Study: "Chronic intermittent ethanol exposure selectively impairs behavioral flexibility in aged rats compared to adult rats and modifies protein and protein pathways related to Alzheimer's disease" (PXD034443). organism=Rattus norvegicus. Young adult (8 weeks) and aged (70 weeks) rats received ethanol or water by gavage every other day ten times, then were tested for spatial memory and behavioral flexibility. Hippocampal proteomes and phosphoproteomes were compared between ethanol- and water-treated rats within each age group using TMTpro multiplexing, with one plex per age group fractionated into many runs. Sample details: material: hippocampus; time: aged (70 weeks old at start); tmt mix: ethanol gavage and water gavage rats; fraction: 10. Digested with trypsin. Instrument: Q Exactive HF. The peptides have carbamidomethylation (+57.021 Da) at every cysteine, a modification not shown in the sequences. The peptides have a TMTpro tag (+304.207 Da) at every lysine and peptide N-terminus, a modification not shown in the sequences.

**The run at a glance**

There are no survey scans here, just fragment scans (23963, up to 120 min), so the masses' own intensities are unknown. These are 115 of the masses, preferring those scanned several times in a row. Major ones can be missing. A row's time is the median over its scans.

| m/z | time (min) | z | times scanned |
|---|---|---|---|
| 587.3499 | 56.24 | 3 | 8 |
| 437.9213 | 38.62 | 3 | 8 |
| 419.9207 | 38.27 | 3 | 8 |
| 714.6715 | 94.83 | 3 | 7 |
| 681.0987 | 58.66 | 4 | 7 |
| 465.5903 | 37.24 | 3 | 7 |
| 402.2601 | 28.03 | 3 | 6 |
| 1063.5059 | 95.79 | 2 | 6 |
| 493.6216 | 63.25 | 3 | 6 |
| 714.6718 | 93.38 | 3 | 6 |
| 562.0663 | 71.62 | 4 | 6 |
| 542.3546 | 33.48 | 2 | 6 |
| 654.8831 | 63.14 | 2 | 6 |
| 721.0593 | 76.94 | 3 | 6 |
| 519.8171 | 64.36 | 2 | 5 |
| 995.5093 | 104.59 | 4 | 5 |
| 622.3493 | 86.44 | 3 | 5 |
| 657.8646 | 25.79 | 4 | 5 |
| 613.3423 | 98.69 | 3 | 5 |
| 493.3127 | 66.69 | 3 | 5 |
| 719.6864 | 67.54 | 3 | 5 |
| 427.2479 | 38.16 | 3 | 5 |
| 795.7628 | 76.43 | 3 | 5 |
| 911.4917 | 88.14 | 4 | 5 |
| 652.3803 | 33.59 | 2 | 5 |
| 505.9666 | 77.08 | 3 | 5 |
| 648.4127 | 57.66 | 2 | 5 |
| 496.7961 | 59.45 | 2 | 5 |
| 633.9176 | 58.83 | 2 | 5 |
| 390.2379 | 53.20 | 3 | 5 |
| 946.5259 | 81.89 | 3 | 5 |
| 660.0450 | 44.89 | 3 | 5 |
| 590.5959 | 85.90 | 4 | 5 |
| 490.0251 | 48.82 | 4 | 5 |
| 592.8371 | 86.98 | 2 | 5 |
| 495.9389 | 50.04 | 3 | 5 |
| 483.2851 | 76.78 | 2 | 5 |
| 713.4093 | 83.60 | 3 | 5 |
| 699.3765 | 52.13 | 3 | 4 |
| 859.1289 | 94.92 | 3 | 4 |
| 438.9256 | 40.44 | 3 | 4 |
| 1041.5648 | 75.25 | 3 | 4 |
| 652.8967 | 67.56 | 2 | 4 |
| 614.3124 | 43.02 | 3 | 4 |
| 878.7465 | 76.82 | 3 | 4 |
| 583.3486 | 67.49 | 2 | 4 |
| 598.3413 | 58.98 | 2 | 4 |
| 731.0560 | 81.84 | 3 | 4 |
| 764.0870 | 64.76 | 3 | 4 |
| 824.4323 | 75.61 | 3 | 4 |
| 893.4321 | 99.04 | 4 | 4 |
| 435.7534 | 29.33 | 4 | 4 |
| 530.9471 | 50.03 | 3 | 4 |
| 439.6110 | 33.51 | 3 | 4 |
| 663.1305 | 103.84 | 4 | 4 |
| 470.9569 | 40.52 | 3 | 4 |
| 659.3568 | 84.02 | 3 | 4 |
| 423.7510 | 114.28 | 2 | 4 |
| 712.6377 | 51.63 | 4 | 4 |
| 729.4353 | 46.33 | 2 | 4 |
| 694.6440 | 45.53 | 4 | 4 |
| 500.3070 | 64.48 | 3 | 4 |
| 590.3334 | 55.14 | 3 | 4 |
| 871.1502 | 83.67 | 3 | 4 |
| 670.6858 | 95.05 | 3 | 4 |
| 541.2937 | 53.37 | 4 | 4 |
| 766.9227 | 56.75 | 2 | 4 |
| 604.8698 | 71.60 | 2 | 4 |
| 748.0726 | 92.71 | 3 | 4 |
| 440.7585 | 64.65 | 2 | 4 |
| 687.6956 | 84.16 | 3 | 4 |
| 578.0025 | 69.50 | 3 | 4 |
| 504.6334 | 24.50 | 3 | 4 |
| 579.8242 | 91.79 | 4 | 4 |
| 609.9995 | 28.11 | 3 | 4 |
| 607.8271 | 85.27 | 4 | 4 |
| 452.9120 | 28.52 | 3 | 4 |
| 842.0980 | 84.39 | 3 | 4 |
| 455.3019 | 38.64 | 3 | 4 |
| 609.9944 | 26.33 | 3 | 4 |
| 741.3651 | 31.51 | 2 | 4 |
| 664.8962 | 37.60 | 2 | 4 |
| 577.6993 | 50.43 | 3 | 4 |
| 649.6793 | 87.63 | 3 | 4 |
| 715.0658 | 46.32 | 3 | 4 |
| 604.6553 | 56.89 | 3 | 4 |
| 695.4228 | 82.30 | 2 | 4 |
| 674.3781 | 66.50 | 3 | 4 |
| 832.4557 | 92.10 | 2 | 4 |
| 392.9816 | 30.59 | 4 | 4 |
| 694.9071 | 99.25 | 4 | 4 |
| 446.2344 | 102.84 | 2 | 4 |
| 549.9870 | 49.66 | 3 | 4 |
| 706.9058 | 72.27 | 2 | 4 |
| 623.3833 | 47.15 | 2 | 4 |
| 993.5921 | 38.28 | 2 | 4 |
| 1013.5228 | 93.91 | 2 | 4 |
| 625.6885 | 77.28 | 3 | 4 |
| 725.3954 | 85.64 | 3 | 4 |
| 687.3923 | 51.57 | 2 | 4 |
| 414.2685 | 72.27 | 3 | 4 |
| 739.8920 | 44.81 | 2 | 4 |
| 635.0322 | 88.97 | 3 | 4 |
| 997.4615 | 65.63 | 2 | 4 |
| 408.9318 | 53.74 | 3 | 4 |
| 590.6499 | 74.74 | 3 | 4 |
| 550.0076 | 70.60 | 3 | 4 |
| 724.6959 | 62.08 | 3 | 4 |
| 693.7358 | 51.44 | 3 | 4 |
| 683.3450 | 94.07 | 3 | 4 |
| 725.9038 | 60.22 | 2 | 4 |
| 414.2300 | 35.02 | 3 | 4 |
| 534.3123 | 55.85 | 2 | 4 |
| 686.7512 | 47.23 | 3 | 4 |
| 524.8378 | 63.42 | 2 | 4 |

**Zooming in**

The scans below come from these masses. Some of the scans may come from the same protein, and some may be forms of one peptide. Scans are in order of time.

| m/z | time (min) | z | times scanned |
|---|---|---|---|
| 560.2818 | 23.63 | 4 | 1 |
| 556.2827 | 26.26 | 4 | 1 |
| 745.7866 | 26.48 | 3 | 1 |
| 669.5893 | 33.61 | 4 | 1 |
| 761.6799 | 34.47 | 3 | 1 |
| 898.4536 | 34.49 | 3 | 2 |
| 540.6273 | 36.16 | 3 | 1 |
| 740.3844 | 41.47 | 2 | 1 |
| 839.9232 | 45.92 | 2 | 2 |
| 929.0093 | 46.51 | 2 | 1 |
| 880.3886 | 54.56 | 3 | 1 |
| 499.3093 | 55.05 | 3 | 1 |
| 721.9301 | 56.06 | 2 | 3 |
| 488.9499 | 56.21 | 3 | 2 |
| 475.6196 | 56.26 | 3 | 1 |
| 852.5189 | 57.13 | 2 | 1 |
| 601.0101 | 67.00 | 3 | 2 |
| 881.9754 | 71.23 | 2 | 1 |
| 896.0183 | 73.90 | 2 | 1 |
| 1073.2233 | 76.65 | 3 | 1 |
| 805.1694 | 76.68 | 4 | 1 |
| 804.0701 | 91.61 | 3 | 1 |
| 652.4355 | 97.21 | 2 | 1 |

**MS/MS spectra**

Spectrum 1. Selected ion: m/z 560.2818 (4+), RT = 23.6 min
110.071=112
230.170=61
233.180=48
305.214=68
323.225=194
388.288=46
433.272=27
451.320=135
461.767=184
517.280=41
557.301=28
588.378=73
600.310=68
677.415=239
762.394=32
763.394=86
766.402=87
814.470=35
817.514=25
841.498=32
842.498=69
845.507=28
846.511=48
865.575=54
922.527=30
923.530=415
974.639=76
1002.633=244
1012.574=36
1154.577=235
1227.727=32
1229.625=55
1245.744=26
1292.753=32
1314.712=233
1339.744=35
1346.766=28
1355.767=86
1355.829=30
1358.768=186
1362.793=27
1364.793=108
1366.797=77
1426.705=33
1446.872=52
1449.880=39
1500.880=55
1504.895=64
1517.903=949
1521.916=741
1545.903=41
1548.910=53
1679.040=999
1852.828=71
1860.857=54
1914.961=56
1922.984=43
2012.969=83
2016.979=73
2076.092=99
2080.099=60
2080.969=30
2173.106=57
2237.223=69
Peptide matches:
1. CKDCGM[+15.9949]NCHK, 0.90
Identified fragments: b4-H2O+ at 1154.577; y1+ at 451.320; imm(H) at 110.071; y2+ at 588.378; whole tag at 305.214; b5+ at 1229.625; b3+ at 1012.574; b7-CH4SO+ at 1426.705

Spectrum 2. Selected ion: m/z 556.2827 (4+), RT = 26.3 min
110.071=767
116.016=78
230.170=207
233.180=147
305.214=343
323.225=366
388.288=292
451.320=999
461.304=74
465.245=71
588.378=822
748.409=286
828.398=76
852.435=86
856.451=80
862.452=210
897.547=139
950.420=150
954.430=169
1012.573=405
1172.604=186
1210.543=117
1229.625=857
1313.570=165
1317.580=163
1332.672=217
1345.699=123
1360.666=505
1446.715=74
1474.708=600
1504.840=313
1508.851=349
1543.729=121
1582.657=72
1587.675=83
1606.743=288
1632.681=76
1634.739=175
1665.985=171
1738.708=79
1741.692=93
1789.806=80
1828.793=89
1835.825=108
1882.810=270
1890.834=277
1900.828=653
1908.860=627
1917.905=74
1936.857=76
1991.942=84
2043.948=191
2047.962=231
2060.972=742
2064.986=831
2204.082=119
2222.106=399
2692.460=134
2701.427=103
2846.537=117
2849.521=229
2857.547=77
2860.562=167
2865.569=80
Against scan 1, this peptide measures about 16.00 Da lighter. Shared peaks include scan 1's b3+, b5+, y1+ and y2+.
Peptide matches:
1. CKDCGMNCHK, 0.99
Identified fragments: y1+ at 451.320; b5+ at 1229.625; y2+ at 588.378; imm(H) at 110.071; b7+ at 1474.708; b6+ at 1360.666; b3+ at 1012.573; parent+ at 2222.106; whole tag at 305.214; a8+ at 1606.743; y3+ at 748.409; a6+ at 1332.672; y4+ at 862.452; b4+ at 1172.604; b8+ at 1634.739; b2+ at 897.547; y7+ at 1210.543; a7+ at 1446.715; b1+ at 465.245

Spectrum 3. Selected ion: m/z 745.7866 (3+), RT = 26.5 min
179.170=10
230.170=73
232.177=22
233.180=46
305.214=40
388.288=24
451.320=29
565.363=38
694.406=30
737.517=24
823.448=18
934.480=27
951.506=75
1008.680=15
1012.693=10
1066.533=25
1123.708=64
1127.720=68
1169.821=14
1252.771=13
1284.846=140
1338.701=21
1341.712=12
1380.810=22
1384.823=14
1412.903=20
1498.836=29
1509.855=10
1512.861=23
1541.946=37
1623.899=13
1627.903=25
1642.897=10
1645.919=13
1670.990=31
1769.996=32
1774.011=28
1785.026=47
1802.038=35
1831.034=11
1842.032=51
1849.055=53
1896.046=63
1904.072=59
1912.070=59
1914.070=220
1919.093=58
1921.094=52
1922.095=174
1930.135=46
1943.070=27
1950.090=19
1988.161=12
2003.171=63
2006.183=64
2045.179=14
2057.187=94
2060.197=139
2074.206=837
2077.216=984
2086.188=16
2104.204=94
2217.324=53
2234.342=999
Peptide matches:
1. KKDQEENK, 0.90
Identified fragments: b3+ at 1284.846; y5+ at 951.506; b7+ at 1785.026; whole tag at 305.214; y2+ at 565.363; b5+ at 1541.946; b6+ at 1670.990; y3+ at 694.406; y7+ at 1498.836; y1+ at 451.320; y5-NH3+ at 934.480; y6+ at 1066.533; b1+ at 737.517; b4+ at 1412.903; y4+ at 823.448; b2+ at 1169.821

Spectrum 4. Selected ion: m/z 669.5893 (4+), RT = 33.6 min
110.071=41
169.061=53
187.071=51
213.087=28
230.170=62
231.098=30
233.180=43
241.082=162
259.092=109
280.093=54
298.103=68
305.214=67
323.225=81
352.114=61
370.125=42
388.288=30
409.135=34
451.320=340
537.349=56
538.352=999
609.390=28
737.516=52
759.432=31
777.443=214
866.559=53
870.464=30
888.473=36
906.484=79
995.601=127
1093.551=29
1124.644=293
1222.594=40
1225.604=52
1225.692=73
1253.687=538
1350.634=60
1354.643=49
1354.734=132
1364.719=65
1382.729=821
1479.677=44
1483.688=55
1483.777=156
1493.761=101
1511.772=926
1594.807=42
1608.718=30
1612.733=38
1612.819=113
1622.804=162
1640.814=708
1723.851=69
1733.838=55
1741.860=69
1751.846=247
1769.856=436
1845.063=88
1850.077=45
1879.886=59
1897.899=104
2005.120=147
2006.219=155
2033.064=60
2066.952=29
Peptide matches:
1. KEEEEEEEEEE[-18.0106]GASK, 0.85
Identified fragments: y2+ at 538.352; b7+ at 1511.772; b6+ at 1382.729; b8+ at 1640.814; b5+ at 1253.687; b9+ at 1769.856; y1+ at 451.320; b4+ at 1124.644; b9-H2O+ at 1751.846; y5+ at 777.443; int. EE[-18.0106] at 241.082; b8-H2O+ at 1622.804; a7+ at 1483.777; a6+ at 1354.734; b3+ at 995.601; a8+ at 1612.819; int. EE at 259.092; b7-H2O+ at 1493.761; y6+ at 906.484; a5+ at 1225.692; a9+ at 1741.860; int. EE[-18.0106]G at 298.103; whole tag at 305.214; b6-H2O+ at 1364.719; int. EEE[-18.0106]-H2O at 352.114; int. EE[-18.0106]G-H2O at 280.093; int. E[-18.0106]G at 169.061; b2+ at 866.559; b1+ at 737.516; int. EEE[-18.0106] at 370.125; y6-H2O+ at 888.473; y5-H2O+ at 759.432; int. EE-CO at 231.098; b12+ at 2066.952; y3+ at 609.390; int. EE[-18.0106]-CO at 213.087

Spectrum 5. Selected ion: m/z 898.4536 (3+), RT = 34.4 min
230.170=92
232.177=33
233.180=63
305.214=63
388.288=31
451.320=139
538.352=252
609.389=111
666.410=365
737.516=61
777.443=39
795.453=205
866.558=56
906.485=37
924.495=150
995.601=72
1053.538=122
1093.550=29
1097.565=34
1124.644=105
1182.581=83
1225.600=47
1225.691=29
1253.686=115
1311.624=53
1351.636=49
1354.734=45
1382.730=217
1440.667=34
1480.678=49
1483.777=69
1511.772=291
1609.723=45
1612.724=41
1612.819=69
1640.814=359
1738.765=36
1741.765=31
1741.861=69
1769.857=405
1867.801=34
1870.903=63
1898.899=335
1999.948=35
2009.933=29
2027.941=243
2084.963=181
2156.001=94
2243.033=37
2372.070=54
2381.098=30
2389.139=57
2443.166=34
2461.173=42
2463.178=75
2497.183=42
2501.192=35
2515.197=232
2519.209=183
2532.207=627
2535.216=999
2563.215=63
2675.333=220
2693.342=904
Relative to scan 4, this peptide measures about 18.01 Da heavier. Shared peaks include scan 4's b5+, b6+, b7+, b8+, b9+, y1+, y2+ and y3+. Moved by the same mass: scan 4's b12+ to 2084.963, y5+ to 795.453, y6+ to 924.495.
Peptide matches:
1. KEEEEEEEEEEGASK, 0.99
Identified fragments: parent+ at 2693.342; b9+ at 1769.857; y4+ at 666.410; b8+ at 1640.814; b10+ at 1898.899; b7+ at 1511.772; y2+ at 538.352; b11+ at 2027.941; b6+ at 1382.730; y5+ at 795.453; b12+ at 2084.963; y6+ at 924.495; y1+ at 451.320; y7+ at 1053.538; b5+ at 1253.686; y3+ at 609.389; b4+ at 1124.644; b13+ at 2156.001; y8+ at 1182.581; b3+ at 995.601; a9+ at 1741.861; a7+ at 1483.777; a8+ at 1612.819; a10+ at 1870.903; whole tag at 305.214; b1+ at 737.516; b2+ at 866.558; y9+ at 1311.624; a6+ at 1354.734; y5-H2O+ at 777.443; y6-H2O+ at 906.485; b14+ at 2243.033; a11+ at 1999.948; y10+ at 1440.667; b11-H2O+ at 2009.933; a5+ at 1225.691

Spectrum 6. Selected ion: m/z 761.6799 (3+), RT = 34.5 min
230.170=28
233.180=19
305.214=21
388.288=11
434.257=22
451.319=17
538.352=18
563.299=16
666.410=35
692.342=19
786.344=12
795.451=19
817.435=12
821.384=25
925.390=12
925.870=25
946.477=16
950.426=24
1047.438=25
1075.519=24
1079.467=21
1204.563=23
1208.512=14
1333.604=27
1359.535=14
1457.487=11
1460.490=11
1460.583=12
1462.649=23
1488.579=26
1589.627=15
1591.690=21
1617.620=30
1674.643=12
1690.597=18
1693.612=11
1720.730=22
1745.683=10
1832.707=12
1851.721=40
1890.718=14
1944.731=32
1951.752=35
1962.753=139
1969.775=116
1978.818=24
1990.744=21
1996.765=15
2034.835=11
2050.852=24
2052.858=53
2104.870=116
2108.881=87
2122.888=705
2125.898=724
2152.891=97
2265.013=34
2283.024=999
Peptide matches:
1. EEEEEEEEEEGASK + a sodium ion in place of a proton (+21.982 Da) (site open), 0.40
Identified fragments: parent+ at 2283.024; y4+ at 666.410; b10+ at 1617.620; y9+ at 1333.604; b9+ at 1488.579; b4+ at 821.384; y7+ at 1075.519; b5+ at 950.426; y10+ at 1462.649; y8+ at 1204.563; b1+ at 434.257; y12+ at 1720.730; whole tag at 305.214; y11+ at 1591.690; b6+ at 1079.467; b3+ at 692.342; y5+ at 795.451; y2+ at 538.352; y1+ at 451.319; y6+ at 946.477; b2+ at 563.299; a10+ at 1589.627; b7+ at 1208.512; y13++ at 925.390; a9+ at 1460.583; b13+ at 1832.707; b11+ at 1674.643; b12+ at 1745.683

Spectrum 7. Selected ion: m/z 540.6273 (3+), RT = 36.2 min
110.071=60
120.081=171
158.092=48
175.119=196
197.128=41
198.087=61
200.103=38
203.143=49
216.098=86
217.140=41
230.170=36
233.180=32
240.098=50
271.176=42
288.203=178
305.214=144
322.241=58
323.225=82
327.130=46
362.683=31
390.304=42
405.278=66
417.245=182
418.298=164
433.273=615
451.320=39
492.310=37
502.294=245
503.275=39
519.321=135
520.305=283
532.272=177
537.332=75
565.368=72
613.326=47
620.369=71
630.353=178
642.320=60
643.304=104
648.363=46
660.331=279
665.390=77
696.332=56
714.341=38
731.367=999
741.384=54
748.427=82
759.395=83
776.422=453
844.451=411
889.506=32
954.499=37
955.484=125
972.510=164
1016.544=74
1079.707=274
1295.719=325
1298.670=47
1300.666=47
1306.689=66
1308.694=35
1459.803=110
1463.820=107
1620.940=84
Peptide matches:
1. QSQQIAQDELR, 0.99
Identified fragments: y6+ at 731.367; b1+ at 433.273; b4+ at 776.422; y7+ at 844.451; b2+ at 520.305; y5+ at 660.331; b2-H2O+ at 502.294; y1+ at 175.119; y3+ at 417.245; y2+ at 288.203; b3-H2O+ at 630.353; y4+ at 532.272; y8+ at 972.510; whole tag at 305.214; y8-NH3+ at 955.484; y5-NH3+ at 643.304; int. SQ at 216.098; b4-NH3+ at 759.395; a4+ at 748.427; a3+ at 620.369; a1+ at 405.278; int. SQ-H2O at 198.087; y5-H2O+ at 642.320; y1-NH3+ at 158.092; b3+ at 648.363; y2-NH3+ at 271.176; b2-NH3+ at 503.275; int. AQ at 200.103; y6-NH3+ at 714.341; y8-H2O+ at 954.499; a2+ at 492.310; b5+ at 889.506

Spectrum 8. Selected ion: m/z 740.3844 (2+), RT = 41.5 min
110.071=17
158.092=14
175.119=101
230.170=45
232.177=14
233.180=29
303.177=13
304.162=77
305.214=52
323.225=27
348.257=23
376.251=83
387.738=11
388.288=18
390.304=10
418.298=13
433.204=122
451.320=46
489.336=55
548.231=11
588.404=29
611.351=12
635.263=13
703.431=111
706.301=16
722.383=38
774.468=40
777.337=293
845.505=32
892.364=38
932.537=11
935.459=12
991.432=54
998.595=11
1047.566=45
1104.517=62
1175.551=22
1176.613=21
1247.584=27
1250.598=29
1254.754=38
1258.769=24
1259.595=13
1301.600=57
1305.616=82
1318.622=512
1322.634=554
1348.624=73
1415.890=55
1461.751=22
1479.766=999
Peptide matches:
1. AIVDAASDEER, 0.99
Identified fragments: parent+ at 1479.766; y7+ at 777.337; y3+ at 433.204; b4+ at 703.431; y1+ at 175.119; b1+ at 376.251; y2+ at 304.162; y10+ at 1104.517; b2+ at 489.336; y9+ at 991.432; whole tag at 305.214; b8+ at 1047.566; b5+ at 774.468; y8+ at 892.364; b6+ at 845.505; b3+ at 588.404; a1+ at 348.257; b9+ at 1176.613; y6+ at 706.301; y1-NH3+ at 158.092; y5+ at 635.263; y4+ at 548.231; b7+ at 932.537

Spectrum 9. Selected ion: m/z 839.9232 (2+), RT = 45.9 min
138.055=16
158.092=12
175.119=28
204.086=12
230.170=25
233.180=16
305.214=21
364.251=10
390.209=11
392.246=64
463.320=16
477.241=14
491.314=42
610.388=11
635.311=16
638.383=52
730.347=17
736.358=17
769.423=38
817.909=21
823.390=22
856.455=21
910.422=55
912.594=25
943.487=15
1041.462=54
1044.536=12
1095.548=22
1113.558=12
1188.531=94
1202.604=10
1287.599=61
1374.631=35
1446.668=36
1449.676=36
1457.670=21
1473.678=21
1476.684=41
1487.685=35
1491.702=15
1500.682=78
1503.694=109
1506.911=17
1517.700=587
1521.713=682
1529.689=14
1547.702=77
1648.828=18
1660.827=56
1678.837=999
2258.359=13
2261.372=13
Peptide matches:
1. SVFMSSTSASGTGR, 0.99
Identified fragments: parent+ at 1678.837; y12+ at 1188.531; b1+ at 392.246; y13+ at 1287.599; y10+ at 910.422; y11+ at 1041.462; b3+ at 638.383; b2+ at 491.314; b4+ at 769.423; y1+ at 175.119; y9+ at 823.390; b5+ at 856.455; whole tag at 305.214; y8+ at 736.358; a2+ at 463.320; y7+ at 635.311; b6+ at 943.487; y5+ at 477.241; y1-NH3+ at 158.092; b8-H2O+ at 1113.558; b7+ at 1044.536; y4+ at 390.209; a3+ at 610.388; b9+ at 1202.604; a1+ at 364.251

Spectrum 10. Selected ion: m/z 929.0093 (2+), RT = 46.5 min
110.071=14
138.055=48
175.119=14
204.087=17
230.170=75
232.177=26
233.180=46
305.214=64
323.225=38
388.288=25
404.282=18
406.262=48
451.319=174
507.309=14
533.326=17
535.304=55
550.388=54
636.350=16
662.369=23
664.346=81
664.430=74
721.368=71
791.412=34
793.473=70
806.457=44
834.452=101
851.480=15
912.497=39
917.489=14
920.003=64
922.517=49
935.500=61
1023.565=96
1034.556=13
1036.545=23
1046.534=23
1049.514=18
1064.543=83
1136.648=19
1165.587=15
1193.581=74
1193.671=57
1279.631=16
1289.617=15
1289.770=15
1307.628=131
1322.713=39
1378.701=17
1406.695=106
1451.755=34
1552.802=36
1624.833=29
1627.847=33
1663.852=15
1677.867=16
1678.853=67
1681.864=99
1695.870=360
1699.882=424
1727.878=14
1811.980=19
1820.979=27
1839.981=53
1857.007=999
Peptide matches:
1. TEEGLTEENVK, 0.99
Identified fragments: parent+ at 1857.007; y1+ at 451.319; b9+ at 1307.628; b10+ at 1406.695; b5+ at 834.452; y6+ at 1023.565; b7+ at 1064.543; b3+ at 664.346; b8+ at 1193.581; y3+ at 664.430; b4+ at 721.368; y4+ at 793.473; whole tag at 305.214; parent-H2O++ at 920.003; b6+ at 935.500; y8+ at 1193.671; b2+ at 535.304; y2+ at 550.388; y5+ at 922.517; b1+ at 406.262; a5+ at 806.457; y9+ at 1322.713; y10+ at 1451.755; a7+ at 1036.545; b7-H2O+ at 1046.534; y7+ at 1136.648; a10+ at 1378.701; a9+ at 1279.631; a3+ at 636.350; b9-H2O+ at 1289.617; a8+ at 1165.587; b6-H2O+ at 917.489; a2+ at 507.309

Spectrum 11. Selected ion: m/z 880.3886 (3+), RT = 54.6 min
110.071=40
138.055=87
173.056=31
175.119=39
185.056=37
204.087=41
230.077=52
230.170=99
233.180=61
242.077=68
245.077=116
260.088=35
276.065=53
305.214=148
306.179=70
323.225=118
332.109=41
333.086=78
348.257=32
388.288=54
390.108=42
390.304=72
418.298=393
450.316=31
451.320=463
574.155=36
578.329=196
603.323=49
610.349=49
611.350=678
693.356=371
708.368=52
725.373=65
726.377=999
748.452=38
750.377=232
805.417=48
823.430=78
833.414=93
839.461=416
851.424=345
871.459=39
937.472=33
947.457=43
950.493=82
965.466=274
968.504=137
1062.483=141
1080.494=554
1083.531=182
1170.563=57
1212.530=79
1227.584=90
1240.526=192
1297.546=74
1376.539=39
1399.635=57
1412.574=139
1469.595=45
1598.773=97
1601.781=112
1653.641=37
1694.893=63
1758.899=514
Peptide matches:
1. LCDGTNDCGDGSDELDCK, 0.99
Identified fragments: y3+ at 726.377; y2+ at 611.350; b7+ at 1080.494; y1+ at 451.320; y4+ at 839.461; b1+ at 418.298; b3+ at 693.356; b5+ at 851.424; b6+ at 965.466; b4+ at 750.377; b2+ at 578.329; b8+ at 1240.526; y6+ at 1083.531; whole tag at 305.214; b7-H2O+ at 1062.483; b10+ at 1412.574; y5+ at 968.504; int. DE at 245.077; b5-H2O+ at 833.414; y8+ at 1227.584; y5-H2O+ at 950.493; a8+ at 1212.530; a5+ at 823.430; int. CDG at 333.086; b9+ at 1297.546; a1+ at 390.304; y2++ at 306.179; int. DGS-H2O at 242.077; y10+ at 1399.635; y7+ at 1170.563; int. CD at 276.065; y3-H2O+ at 708.368; int. ND at 230.077; b11+ at 1469.595; b6-H2O+ at 947.457; int. NDC at 390.108; int. SDE at 332.109; b13-H2O+ at 1653.641; int. DGS at 260.088; a6+ at 937.472; int. DG at 173.056

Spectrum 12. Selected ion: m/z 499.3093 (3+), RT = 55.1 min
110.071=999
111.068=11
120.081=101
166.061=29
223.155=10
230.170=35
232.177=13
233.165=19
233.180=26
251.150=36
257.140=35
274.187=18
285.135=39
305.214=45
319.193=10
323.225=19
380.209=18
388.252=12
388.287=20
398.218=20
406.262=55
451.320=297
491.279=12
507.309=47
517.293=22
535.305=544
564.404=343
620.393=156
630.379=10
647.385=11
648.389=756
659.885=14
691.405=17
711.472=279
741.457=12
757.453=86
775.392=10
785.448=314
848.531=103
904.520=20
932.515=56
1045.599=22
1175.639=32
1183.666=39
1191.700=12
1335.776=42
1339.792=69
Peptide matches:
1. TEIHFLK, 0.99
Identified fragments: imm(H) at 110.071; b3+ at 648.389; b2+ at 535.305; y2+ at 564.404; b4+ at 785.448; y1+ at 451.320; y3+ at 711.472; a3+ at 620.393; y4+ at 848.531; imm(F) at 120.081; a4+ at 757.453; b5+ at 932.515; b1+ at 406.262; a2+ at 507.309; whole tag at 305.214; int. HF at 285.135; int. IH at 251.150; int. HF-CO at 257.140; b6+ at 1045.599; b2-H2O+ at 517.293; a5+ at 904.520; int. IHF at 398.218; b3-H2O+ at 630.379; int. IH-CO at 223.155

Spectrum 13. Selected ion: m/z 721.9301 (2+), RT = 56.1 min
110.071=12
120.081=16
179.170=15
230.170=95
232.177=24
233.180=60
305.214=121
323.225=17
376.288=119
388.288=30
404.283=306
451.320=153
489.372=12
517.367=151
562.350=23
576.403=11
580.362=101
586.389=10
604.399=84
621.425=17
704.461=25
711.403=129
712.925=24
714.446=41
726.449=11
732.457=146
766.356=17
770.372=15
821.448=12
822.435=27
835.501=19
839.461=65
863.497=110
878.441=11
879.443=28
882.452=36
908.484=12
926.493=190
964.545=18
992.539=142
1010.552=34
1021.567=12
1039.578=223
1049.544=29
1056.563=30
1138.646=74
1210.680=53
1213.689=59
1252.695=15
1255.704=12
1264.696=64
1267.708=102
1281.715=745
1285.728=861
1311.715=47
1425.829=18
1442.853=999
Peptide matches:
1. VLSQMEK, 0.99
Identified fragments: parent+ at 1442.853; b1+ at 404.283; y6+ at 1039.578; y5+ at 926.493; y1+ at 451.320; b2+ at 517.367; b4+ at 732.457; b6+ at 992.539; y3+ at 711.403; whole tag at 305.214; a1+ at 376.288; b5+ at 863.497; y2+ at 580.362; b3+ at 604.399; y4+ at 839.461; b4-H2O+ at 714.446; y4-NH3+ at 822.435; a4+ at 704.461; parent-H2O++ at 712.925; y2-H2O+ at 562.350; a5+ at 835.501; a6+ at 964.545; y6-H2O+ at 1021.567; y5-H2O+ at 908.484; a2+ at 489.372; y4-H2O+ at 821.448; a3+ at 576.403; b3-H2O+ at 586.389

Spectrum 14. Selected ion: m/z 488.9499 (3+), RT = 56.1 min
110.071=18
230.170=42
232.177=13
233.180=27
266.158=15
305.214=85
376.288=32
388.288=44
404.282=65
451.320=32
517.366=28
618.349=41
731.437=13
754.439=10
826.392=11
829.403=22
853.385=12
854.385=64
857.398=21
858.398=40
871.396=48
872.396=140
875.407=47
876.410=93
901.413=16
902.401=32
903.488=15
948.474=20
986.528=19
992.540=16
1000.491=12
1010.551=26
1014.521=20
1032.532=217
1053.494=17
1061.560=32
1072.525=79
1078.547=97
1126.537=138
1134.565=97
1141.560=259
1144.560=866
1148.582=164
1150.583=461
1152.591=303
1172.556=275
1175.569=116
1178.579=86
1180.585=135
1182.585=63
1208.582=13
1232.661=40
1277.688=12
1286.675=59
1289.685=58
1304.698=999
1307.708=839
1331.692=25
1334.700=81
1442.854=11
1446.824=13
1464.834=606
Peptide matches: none found

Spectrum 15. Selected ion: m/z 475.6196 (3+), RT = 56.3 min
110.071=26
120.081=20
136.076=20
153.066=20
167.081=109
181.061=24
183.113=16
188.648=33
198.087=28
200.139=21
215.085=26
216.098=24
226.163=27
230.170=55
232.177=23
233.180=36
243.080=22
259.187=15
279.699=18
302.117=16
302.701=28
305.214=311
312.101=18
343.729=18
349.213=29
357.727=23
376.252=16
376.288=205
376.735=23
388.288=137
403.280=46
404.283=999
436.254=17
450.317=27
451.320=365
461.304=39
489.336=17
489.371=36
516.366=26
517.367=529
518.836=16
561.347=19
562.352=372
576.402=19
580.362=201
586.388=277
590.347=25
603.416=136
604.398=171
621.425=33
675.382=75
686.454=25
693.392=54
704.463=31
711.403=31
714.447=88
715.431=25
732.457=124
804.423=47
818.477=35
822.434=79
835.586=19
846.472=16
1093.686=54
Against scan 13, this peptide measures about 18.01 Da lighter. Recurring here: that scan's b1+, b2+, b3+, b4+ and y1+. Moved by the same mass: scan 13's y2+ to 562.352, y3+ to 693.392.
Peptide matches:
1. VLSQME[-18.0106]K, 0.90
Identified fragments: b1+ at 404.283; b2+ at 517.367; y2+ at 562.352; y1+ at 451.320; whole tag at 305.214; b3-H2O+ at 586.388; a1+ at 376.288; b3+ at 604.398; b4+ at 732.457; b4-H2O+ at 714.447; y3-H2O+ at 675.382; y3+ at 693.392; y4-NH3+ at 804.423; a2+ at 489.371; a4+ at 704.463; int. SQ-H2O at 198.087; y1++ at 226.163; int. ME[-18.0106]-CO at 215.085; b4-NH3+ at 715.431; int. SQ at 216.098; int. ME[-18.0106] at 243.080; a3+ at 576.402; b5-NH3+ at 846.472

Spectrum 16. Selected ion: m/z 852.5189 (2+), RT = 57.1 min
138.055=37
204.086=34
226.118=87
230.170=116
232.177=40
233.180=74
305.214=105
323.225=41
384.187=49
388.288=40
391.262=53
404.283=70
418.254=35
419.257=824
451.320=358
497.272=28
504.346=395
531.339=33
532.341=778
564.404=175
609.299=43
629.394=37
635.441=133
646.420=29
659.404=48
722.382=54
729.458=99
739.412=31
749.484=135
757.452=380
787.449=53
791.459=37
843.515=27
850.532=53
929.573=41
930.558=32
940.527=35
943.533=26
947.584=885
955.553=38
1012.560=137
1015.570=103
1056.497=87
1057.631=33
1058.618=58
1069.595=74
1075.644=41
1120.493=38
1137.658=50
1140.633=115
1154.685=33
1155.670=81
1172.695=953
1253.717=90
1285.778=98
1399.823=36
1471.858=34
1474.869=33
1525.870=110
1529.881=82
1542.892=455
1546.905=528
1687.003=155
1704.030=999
Peptide matches:
1. NIPQPTNALK, 0.99
Identified fragments: parent+ at 1704.030; y8+ at 1172.695; y6+ at 947.584; b1+ at 419.257; b2+ at 532.341; a2+ at 504.346; b4+ at 757.452; y1+ at 451.320; y2+ at 564.404; y4+ at 749.484; y3+ at 635.441; b8+ at 1140.633; whole tag at 305.214; a4+ at 729.458; y9+ at 1285.778; b9+ at 1253.717; int. PQ at 226.118; y8-NH3+ at 1155.670; b7+ at 1069.595; y7-NH3+ at 1058.618; a1+ at 391.262; y5+ at 850.532; int. PTNA at 384.187; int. PQPTNA at 609.299; y7+ at 1075.644; y6-H2O+ at 929.573; b6+ at 955.553; b3+ at 629.394; y7-H2O+ at 1057.631; y8-H2O+ at 1154.685; y6-NH3+ at 930.558; int. PTNAL at 497.272; parent-H2O++ at 843.515

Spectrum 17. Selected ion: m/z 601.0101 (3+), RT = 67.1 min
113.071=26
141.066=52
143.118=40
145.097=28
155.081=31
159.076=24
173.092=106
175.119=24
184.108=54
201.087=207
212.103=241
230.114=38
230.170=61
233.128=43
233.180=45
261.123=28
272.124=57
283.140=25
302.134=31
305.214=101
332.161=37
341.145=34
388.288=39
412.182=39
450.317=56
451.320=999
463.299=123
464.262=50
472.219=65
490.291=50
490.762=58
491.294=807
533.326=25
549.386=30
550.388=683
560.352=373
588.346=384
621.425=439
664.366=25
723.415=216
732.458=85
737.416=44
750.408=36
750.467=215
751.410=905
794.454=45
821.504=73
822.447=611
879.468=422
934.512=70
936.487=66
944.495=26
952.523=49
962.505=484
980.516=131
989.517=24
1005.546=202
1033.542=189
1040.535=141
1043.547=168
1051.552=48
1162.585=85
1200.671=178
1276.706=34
Peptide matches:
1. WPYAGTAEAVK, 0.99
Identified fragments: y1+ at 451.320; b3+ at 751.410; b1+ at 491.294; y2+ at 550.388; b4+ at 822.447; b6-H2O+ at 962.505; y3+ at 621.425; b5+ at 879.468; b2+ at 588.346; a2+ at 560.352; int. AGT-H2O at 212.103; a3+ at 723.415; y4+ at 750.467; int. AE at 201.087; b7-H2O+ at 1033.542; b6+ at 980.516; a1+ at 463.299; int. TA at 173.092; whole tag at 305.214; b8-H2O+ at 1162.585; y4-H2O+ at 732.458; y5+ at 821.504; int. AEA at 272.124; int. GT-H2O at 141.066; y7++ at 490.291; a6+ at 952.523; b7+ at 1051.552; a4+ at 794.454; int. PY-CO at 233.128; int. AGT at 230.114; int. PYA at 332.161; int. TA-H2O at 155.081; int. TAE at 302.134; int. TA-CO at 145.097; int. PY at 261.123; int. GT at 159.076

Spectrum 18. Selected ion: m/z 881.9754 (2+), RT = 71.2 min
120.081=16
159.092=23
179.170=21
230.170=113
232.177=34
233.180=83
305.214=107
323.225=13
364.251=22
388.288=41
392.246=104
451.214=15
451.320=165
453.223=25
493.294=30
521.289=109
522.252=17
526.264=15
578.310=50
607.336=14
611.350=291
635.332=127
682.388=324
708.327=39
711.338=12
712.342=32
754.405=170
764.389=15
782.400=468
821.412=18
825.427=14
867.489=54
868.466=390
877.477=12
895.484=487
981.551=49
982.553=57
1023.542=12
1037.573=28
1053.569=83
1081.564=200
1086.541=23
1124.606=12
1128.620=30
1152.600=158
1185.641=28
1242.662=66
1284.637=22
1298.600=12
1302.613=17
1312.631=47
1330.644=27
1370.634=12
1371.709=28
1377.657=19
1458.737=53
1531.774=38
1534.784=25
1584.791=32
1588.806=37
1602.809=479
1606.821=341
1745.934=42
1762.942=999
Peptide matches:
1. SEGGFIWACK, 0.99
Identified fragments: parent+ at 1762.942; b6+ at 895.484; b5+ at 782.400; y4+ at 868.466; y3+ at 682.388; y2+ at 611.350; b7+ at 1081.564; a5+ at 754.405; y1+ at 451.320; b8+ at 1152.600; b4+ at 635.332; b2+ at 521.289; whole tag at 305.214; b1+ at 392.246; a7+ at 1053.569; y8+ at 1242.662; y5+ isotope at 982.553; a6+ at 867.489; b3+ at 578.310; y5+ at 981.551; b9+ at 1312.631; y6+ at 1128.620; a2+ at 493.294; y7+ at 1185.641; y9+ at 1371.709; imm(W) at 159.092; a1+ at 364.251; a9+ at 1284.637; imm(F) at 120.081; b5-H2O+ at 764.389; a4+ at 607.336; b6-H2O+ at 877.477; a8+ at 1124.606

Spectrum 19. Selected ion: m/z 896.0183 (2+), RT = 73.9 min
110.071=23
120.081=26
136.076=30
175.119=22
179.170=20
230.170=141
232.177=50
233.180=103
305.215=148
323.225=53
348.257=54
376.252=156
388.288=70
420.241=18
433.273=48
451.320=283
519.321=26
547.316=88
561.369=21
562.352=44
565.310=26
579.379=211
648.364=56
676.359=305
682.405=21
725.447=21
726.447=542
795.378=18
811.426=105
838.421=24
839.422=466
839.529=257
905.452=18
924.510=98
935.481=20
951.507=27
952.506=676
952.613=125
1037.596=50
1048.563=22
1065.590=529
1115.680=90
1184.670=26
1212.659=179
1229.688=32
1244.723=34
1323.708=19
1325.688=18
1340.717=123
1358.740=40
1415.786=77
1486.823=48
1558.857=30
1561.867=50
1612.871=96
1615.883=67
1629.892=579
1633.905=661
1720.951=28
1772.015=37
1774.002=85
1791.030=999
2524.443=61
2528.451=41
Peptide matches:
1. AGNEYLIFQK, 0.99
Identified fragments: parent+ at 1791.030; b6+ at 952.506; y3+ at 726.447; b7+ at 1065.590; b5+ at 839.422; b4+ at 676.359; y1+ at 451.320; y4+ at 839.529; y2+ at 579.379; b8+ at 1212.659; b1+ at 376.252; whole tag at 305.215; y5+ at 952.613; b9+ at 1340.717; a5+ at 811.426; a6+ at 924.510; y6+ at 1115.680; b3+ at 547.316; y9+ at 1415.786; a4+ at 648.364; a1+ at 348.257; a7+ at 1037.596; b2+ at 433.273; y2-NH3+ at 562.352; y7+ at 1244.723; imm(Y) at 136.076; a8+ at 1184.670; imm(F) at 120.081; a3+ at 519.321; b7-NH3+ at 1048.563; y2-H2O+ at 561.369; b6-NH3+ at 935.481

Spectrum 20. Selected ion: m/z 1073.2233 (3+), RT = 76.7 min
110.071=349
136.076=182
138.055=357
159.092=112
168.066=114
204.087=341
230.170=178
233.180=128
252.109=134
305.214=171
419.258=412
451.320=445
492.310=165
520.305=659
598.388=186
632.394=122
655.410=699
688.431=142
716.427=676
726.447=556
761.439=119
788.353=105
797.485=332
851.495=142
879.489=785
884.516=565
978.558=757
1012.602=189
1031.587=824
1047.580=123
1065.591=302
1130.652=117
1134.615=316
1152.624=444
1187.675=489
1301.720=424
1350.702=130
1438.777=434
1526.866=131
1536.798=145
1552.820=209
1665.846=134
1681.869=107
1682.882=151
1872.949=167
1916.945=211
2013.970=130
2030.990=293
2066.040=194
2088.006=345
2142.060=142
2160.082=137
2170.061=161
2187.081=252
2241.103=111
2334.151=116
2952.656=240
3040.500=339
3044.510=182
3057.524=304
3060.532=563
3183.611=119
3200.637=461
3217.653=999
Peptide matches:
1. NTPVYVSSPTWENHNGVFSAAGFK, 0.99
Identified fragments: parent+ at 3217.653; y7+ at 1031.587; b5+ at 879.489; b6+ at 978.558; y3+ at 655.410; b4+ at 716.427; b2+ at 520.305; y6+ at 884.516; y4+ at 726.447; y9+ at 1187.675; y1+ at 451.320; b8+ at 1152.624; y11+ at 1438.777; y10+ at 1301.720; b1+ at 419.258; imm(H) at 110.071; b16+ at 2088.006; y5+ at 797.485; b8-H2O+ at 1134.615; b7+ at 1065.591; b15+ at 2030.990; b17+ at 2187.081; b14+ at 1916.945; y12+ at 1552.820; y16+ at 2066.040; y2+ at 598.388; imm(Y) at 136.076; whole tag at 305.214; a2+ at 492.310; b17-NH3+ at 2170.061; y13+ isotope at 1682.882; b11+ at 1536.798; a4+ at 688.431; a5+ at 851.495; int. NH at 252.109; b12+ at 1665.846; b15-NH3+ at 2013.970; b7-H2O+ at 1047.580; y8+ at 1130.652; b18+ at 2334.151; imm(W) at 159.092; y13+ at 1681.869

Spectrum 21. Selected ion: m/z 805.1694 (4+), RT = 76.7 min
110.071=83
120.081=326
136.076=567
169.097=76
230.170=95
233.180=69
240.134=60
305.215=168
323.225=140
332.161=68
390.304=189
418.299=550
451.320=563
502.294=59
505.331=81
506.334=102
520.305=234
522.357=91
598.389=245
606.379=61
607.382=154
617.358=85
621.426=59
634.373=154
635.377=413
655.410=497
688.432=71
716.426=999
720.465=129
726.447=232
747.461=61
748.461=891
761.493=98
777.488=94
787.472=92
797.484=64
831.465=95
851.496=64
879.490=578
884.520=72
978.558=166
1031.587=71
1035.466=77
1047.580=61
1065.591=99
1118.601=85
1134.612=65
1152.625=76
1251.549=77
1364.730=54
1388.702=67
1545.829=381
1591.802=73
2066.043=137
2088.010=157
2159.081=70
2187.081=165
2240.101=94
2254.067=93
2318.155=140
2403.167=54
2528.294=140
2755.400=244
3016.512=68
Same neutral mass as scan 20, in a different charge state and at about the same time. Recurring here: scan 20's y1+, y2+, y3+, y4+, y5+, y6+, y7+ and y16+.
Peptide matches:
1. NTPVYVSSPTWENHNGVFSAAGFK, 0.99
Identified fragments: b4+ at 716.426; b5+ at 879.490; imm(Y) at 136.076; y1+ at 451.320; y3+ at 655.410; imm(F) at 120.081; y2+ at 598.389; b2+ at 520.305; y4+ at 726.447; whole tag at 305.215; b6+ at 978.558; b17+ at 2187.081; b16+ at 2088.010; y16+ at 2066.043; b7+ at 1065.591; y18+ at 2240.101; b3+ at 617.358; imm(H) at 110.071; b8+ at 1152.625; y6+ at 884.520; a4+ at 688.432; y7+ at 1031.587; a17+ at 2159.081; b8-H2O+ at 1134.612; y5+ at 797.484; a5+ at 851.496; b7-H2O+ at 1047.580; b2-H2O+ at 502.294; b19-H2O+ at 2403.167

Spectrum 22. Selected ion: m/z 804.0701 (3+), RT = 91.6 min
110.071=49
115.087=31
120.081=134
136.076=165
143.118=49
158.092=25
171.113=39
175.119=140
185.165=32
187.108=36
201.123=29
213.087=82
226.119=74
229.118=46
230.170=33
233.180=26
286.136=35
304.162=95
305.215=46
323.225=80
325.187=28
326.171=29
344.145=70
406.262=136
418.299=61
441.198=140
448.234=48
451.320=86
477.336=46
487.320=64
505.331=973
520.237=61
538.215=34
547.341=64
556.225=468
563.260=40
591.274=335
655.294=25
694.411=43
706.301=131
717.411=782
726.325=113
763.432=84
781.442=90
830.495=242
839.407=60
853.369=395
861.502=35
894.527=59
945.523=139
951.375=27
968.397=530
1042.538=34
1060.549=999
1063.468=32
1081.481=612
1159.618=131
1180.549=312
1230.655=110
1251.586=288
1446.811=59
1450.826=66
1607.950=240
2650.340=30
Peptide matches:
1. TVPDIDDVAVIDFDASEER, 0.99
Identified fragments: b7+ at 1060.549; b2+ at 505.331; b4+ at 717.411; y9+ at 1081.481; y8+ at 968.397; int. PDIDD at 556.225; y7+ at 853.369; y5+ at 591.274; y10+ at 1180.549; y11+ at 1251.586; b5+ at 830.495; y1+ at 175.119; int. PDID at 441.198; b6+ at 945.523; b1+ at 406.262; imm(F) at 120.081; y6+ at 706.301; b8+ at 1159.618; b9+ at 1230.655; y2+ at 304.162; int. PD at 213.087; int. DID at 344.145; b2-H2O+ at 487.320; y4+ at 520.237; int. VA-CO at 143.118; int. DI at 229.118; a2+ at 477.336; whole tag at 305.215; int. VA at 171.113; b7-H2O+ at 1042.538; y9-H2O+ at 1063.468; int. DI-CO at 201.123; int. PDI at 326.171; y8-NH3+ at 951.375; int. PDIDDV at 655.294; y1-NH3+ at 158.092

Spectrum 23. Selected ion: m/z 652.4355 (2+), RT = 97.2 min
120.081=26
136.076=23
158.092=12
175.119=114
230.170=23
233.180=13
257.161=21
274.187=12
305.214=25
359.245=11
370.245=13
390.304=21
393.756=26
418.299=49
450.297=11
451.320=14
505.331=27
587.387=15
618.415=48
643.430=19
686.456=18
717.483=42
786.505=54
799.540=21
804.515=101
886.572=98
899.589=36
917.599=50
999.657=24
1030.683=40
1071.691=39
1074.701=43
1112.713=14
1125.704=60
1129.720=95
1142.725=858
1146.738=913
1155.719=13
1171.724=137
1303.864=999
Peptide matches:
1. LSLVSLLVR, 0.99
Identified fragments: parent+ at 1303.864; y1+ at 175.119; b5+ at 804.515; y8+ at 886.572; b5-H2O+ at 786.505; b6+ at 917.599; b1+ at 418.299; b3+ at 618.415; b4+ at 717.483; b7+ at 1030.683; b6-H2O+ at 899.589; b2+ at 505.331; whole tag at 305.214; y7+ at 799.540; y2-NH3+ at 257.161; a1+ at 390.304; parent-H2O++ at 643.430; y6+ at 686.456; y5+ at 587.387; y3-NH3+ at 370.245; y2+ at 274.187; y1-NH3+ at 158.092

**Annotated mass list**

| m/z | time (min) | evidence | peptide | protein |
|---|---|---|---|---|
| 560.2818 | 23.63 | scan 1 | CKDCGM[+15.9949]NCHK | Rasgrp1 |
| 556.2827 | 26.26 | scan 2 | CKDCGMNCHK | Rasgrp1 |
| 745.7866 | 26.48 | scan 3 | KKDQEENK | Daam1 |
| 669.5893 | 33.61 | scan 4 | KEEEEEEEEEE[-18.0106]GASK | Ina |
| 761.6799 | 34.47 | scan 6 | EEEEEEEEEEGASK plus a sodium ion in place of a proton (+21.982 Da), site not determined (only a guess) | Ina, if the peptide is right |
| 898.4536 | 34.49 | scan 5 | KEEEEEEEEEEGASK | Ina |
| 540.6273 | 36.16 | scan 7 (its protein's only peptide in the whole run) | QSQQIAQDELR | Vps11 (rests on one peptide) |
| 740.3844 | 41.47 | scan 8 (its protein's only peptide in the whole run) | AIVDAASDEER | Hpf1 (rests on one peptide) |
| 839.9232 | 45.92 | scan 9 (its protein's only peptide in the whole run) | SVFMSSTSASGTGR | Ufl1 (rests on one peptide) |
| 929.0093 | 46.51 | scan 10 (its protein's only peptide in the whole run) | TEEGLTEENVK | Trpc4 (rests on one peptide) |
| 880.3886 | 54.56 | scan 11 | LCDGTNDCGDGSDELDCK | Lrp1b |
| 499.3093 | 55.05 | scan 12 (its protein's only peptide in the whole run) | TEIHFLK | Itga7 (rests on one peptide) |
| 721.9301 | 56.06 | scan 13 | VLSQMEK | Got1 |
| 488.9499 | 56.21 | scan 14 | not assigned | - |
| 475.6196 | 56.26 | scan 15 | VLSQME[-18.0106]K | Got1 |
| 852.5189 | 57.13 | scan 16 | NIPQPTNALK | Daam1 |
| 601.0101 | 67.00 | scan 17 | WPYAGTAEAVK | ES1 protein homolog, mitochondrial (P56571) |
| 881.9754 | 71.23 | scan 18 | SEGGFIWACK | Idh1 |
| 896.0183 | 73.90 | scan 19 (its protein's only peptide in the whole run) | AGNEYLIFQK | Pdpk1 (rests on one peptide) |
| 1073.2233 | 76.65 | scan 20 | NTPVYVSSPTWENHNGVFSAAGFK | Got1 |
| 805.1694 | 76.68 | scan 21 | NTPVYVSSPTWENHNGVFSAAGFK | Got1 |
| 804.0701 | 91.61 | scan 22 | TVPDIDDVAVIDFDASEER | Lrp1b |
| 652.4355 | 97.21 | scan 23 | LSLVSLLVR | Fv1 |

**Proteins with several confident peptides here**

- Scans 3 and 16: 2 peptides of Disheveled-associated activator of morphogenesis 1 (Daam1, A0A8I6GM04). These scans cover residues 90-97 and 602-611 of its 1078 residues.
- Scans 11 and 22: 2 peptides of LDL receptor related protein 1B (Lrp1b, F1M443). These scans cover residues 1278-1296 and 2247-2264 of its 4243 residues.
- Scans 13, 15, 20 and 21: 2 peptides of Aspartate aminotransferase, cytoplasmic (Got1, P13221). These scans cover residues 131-154 and 284-290 of its 413 residues.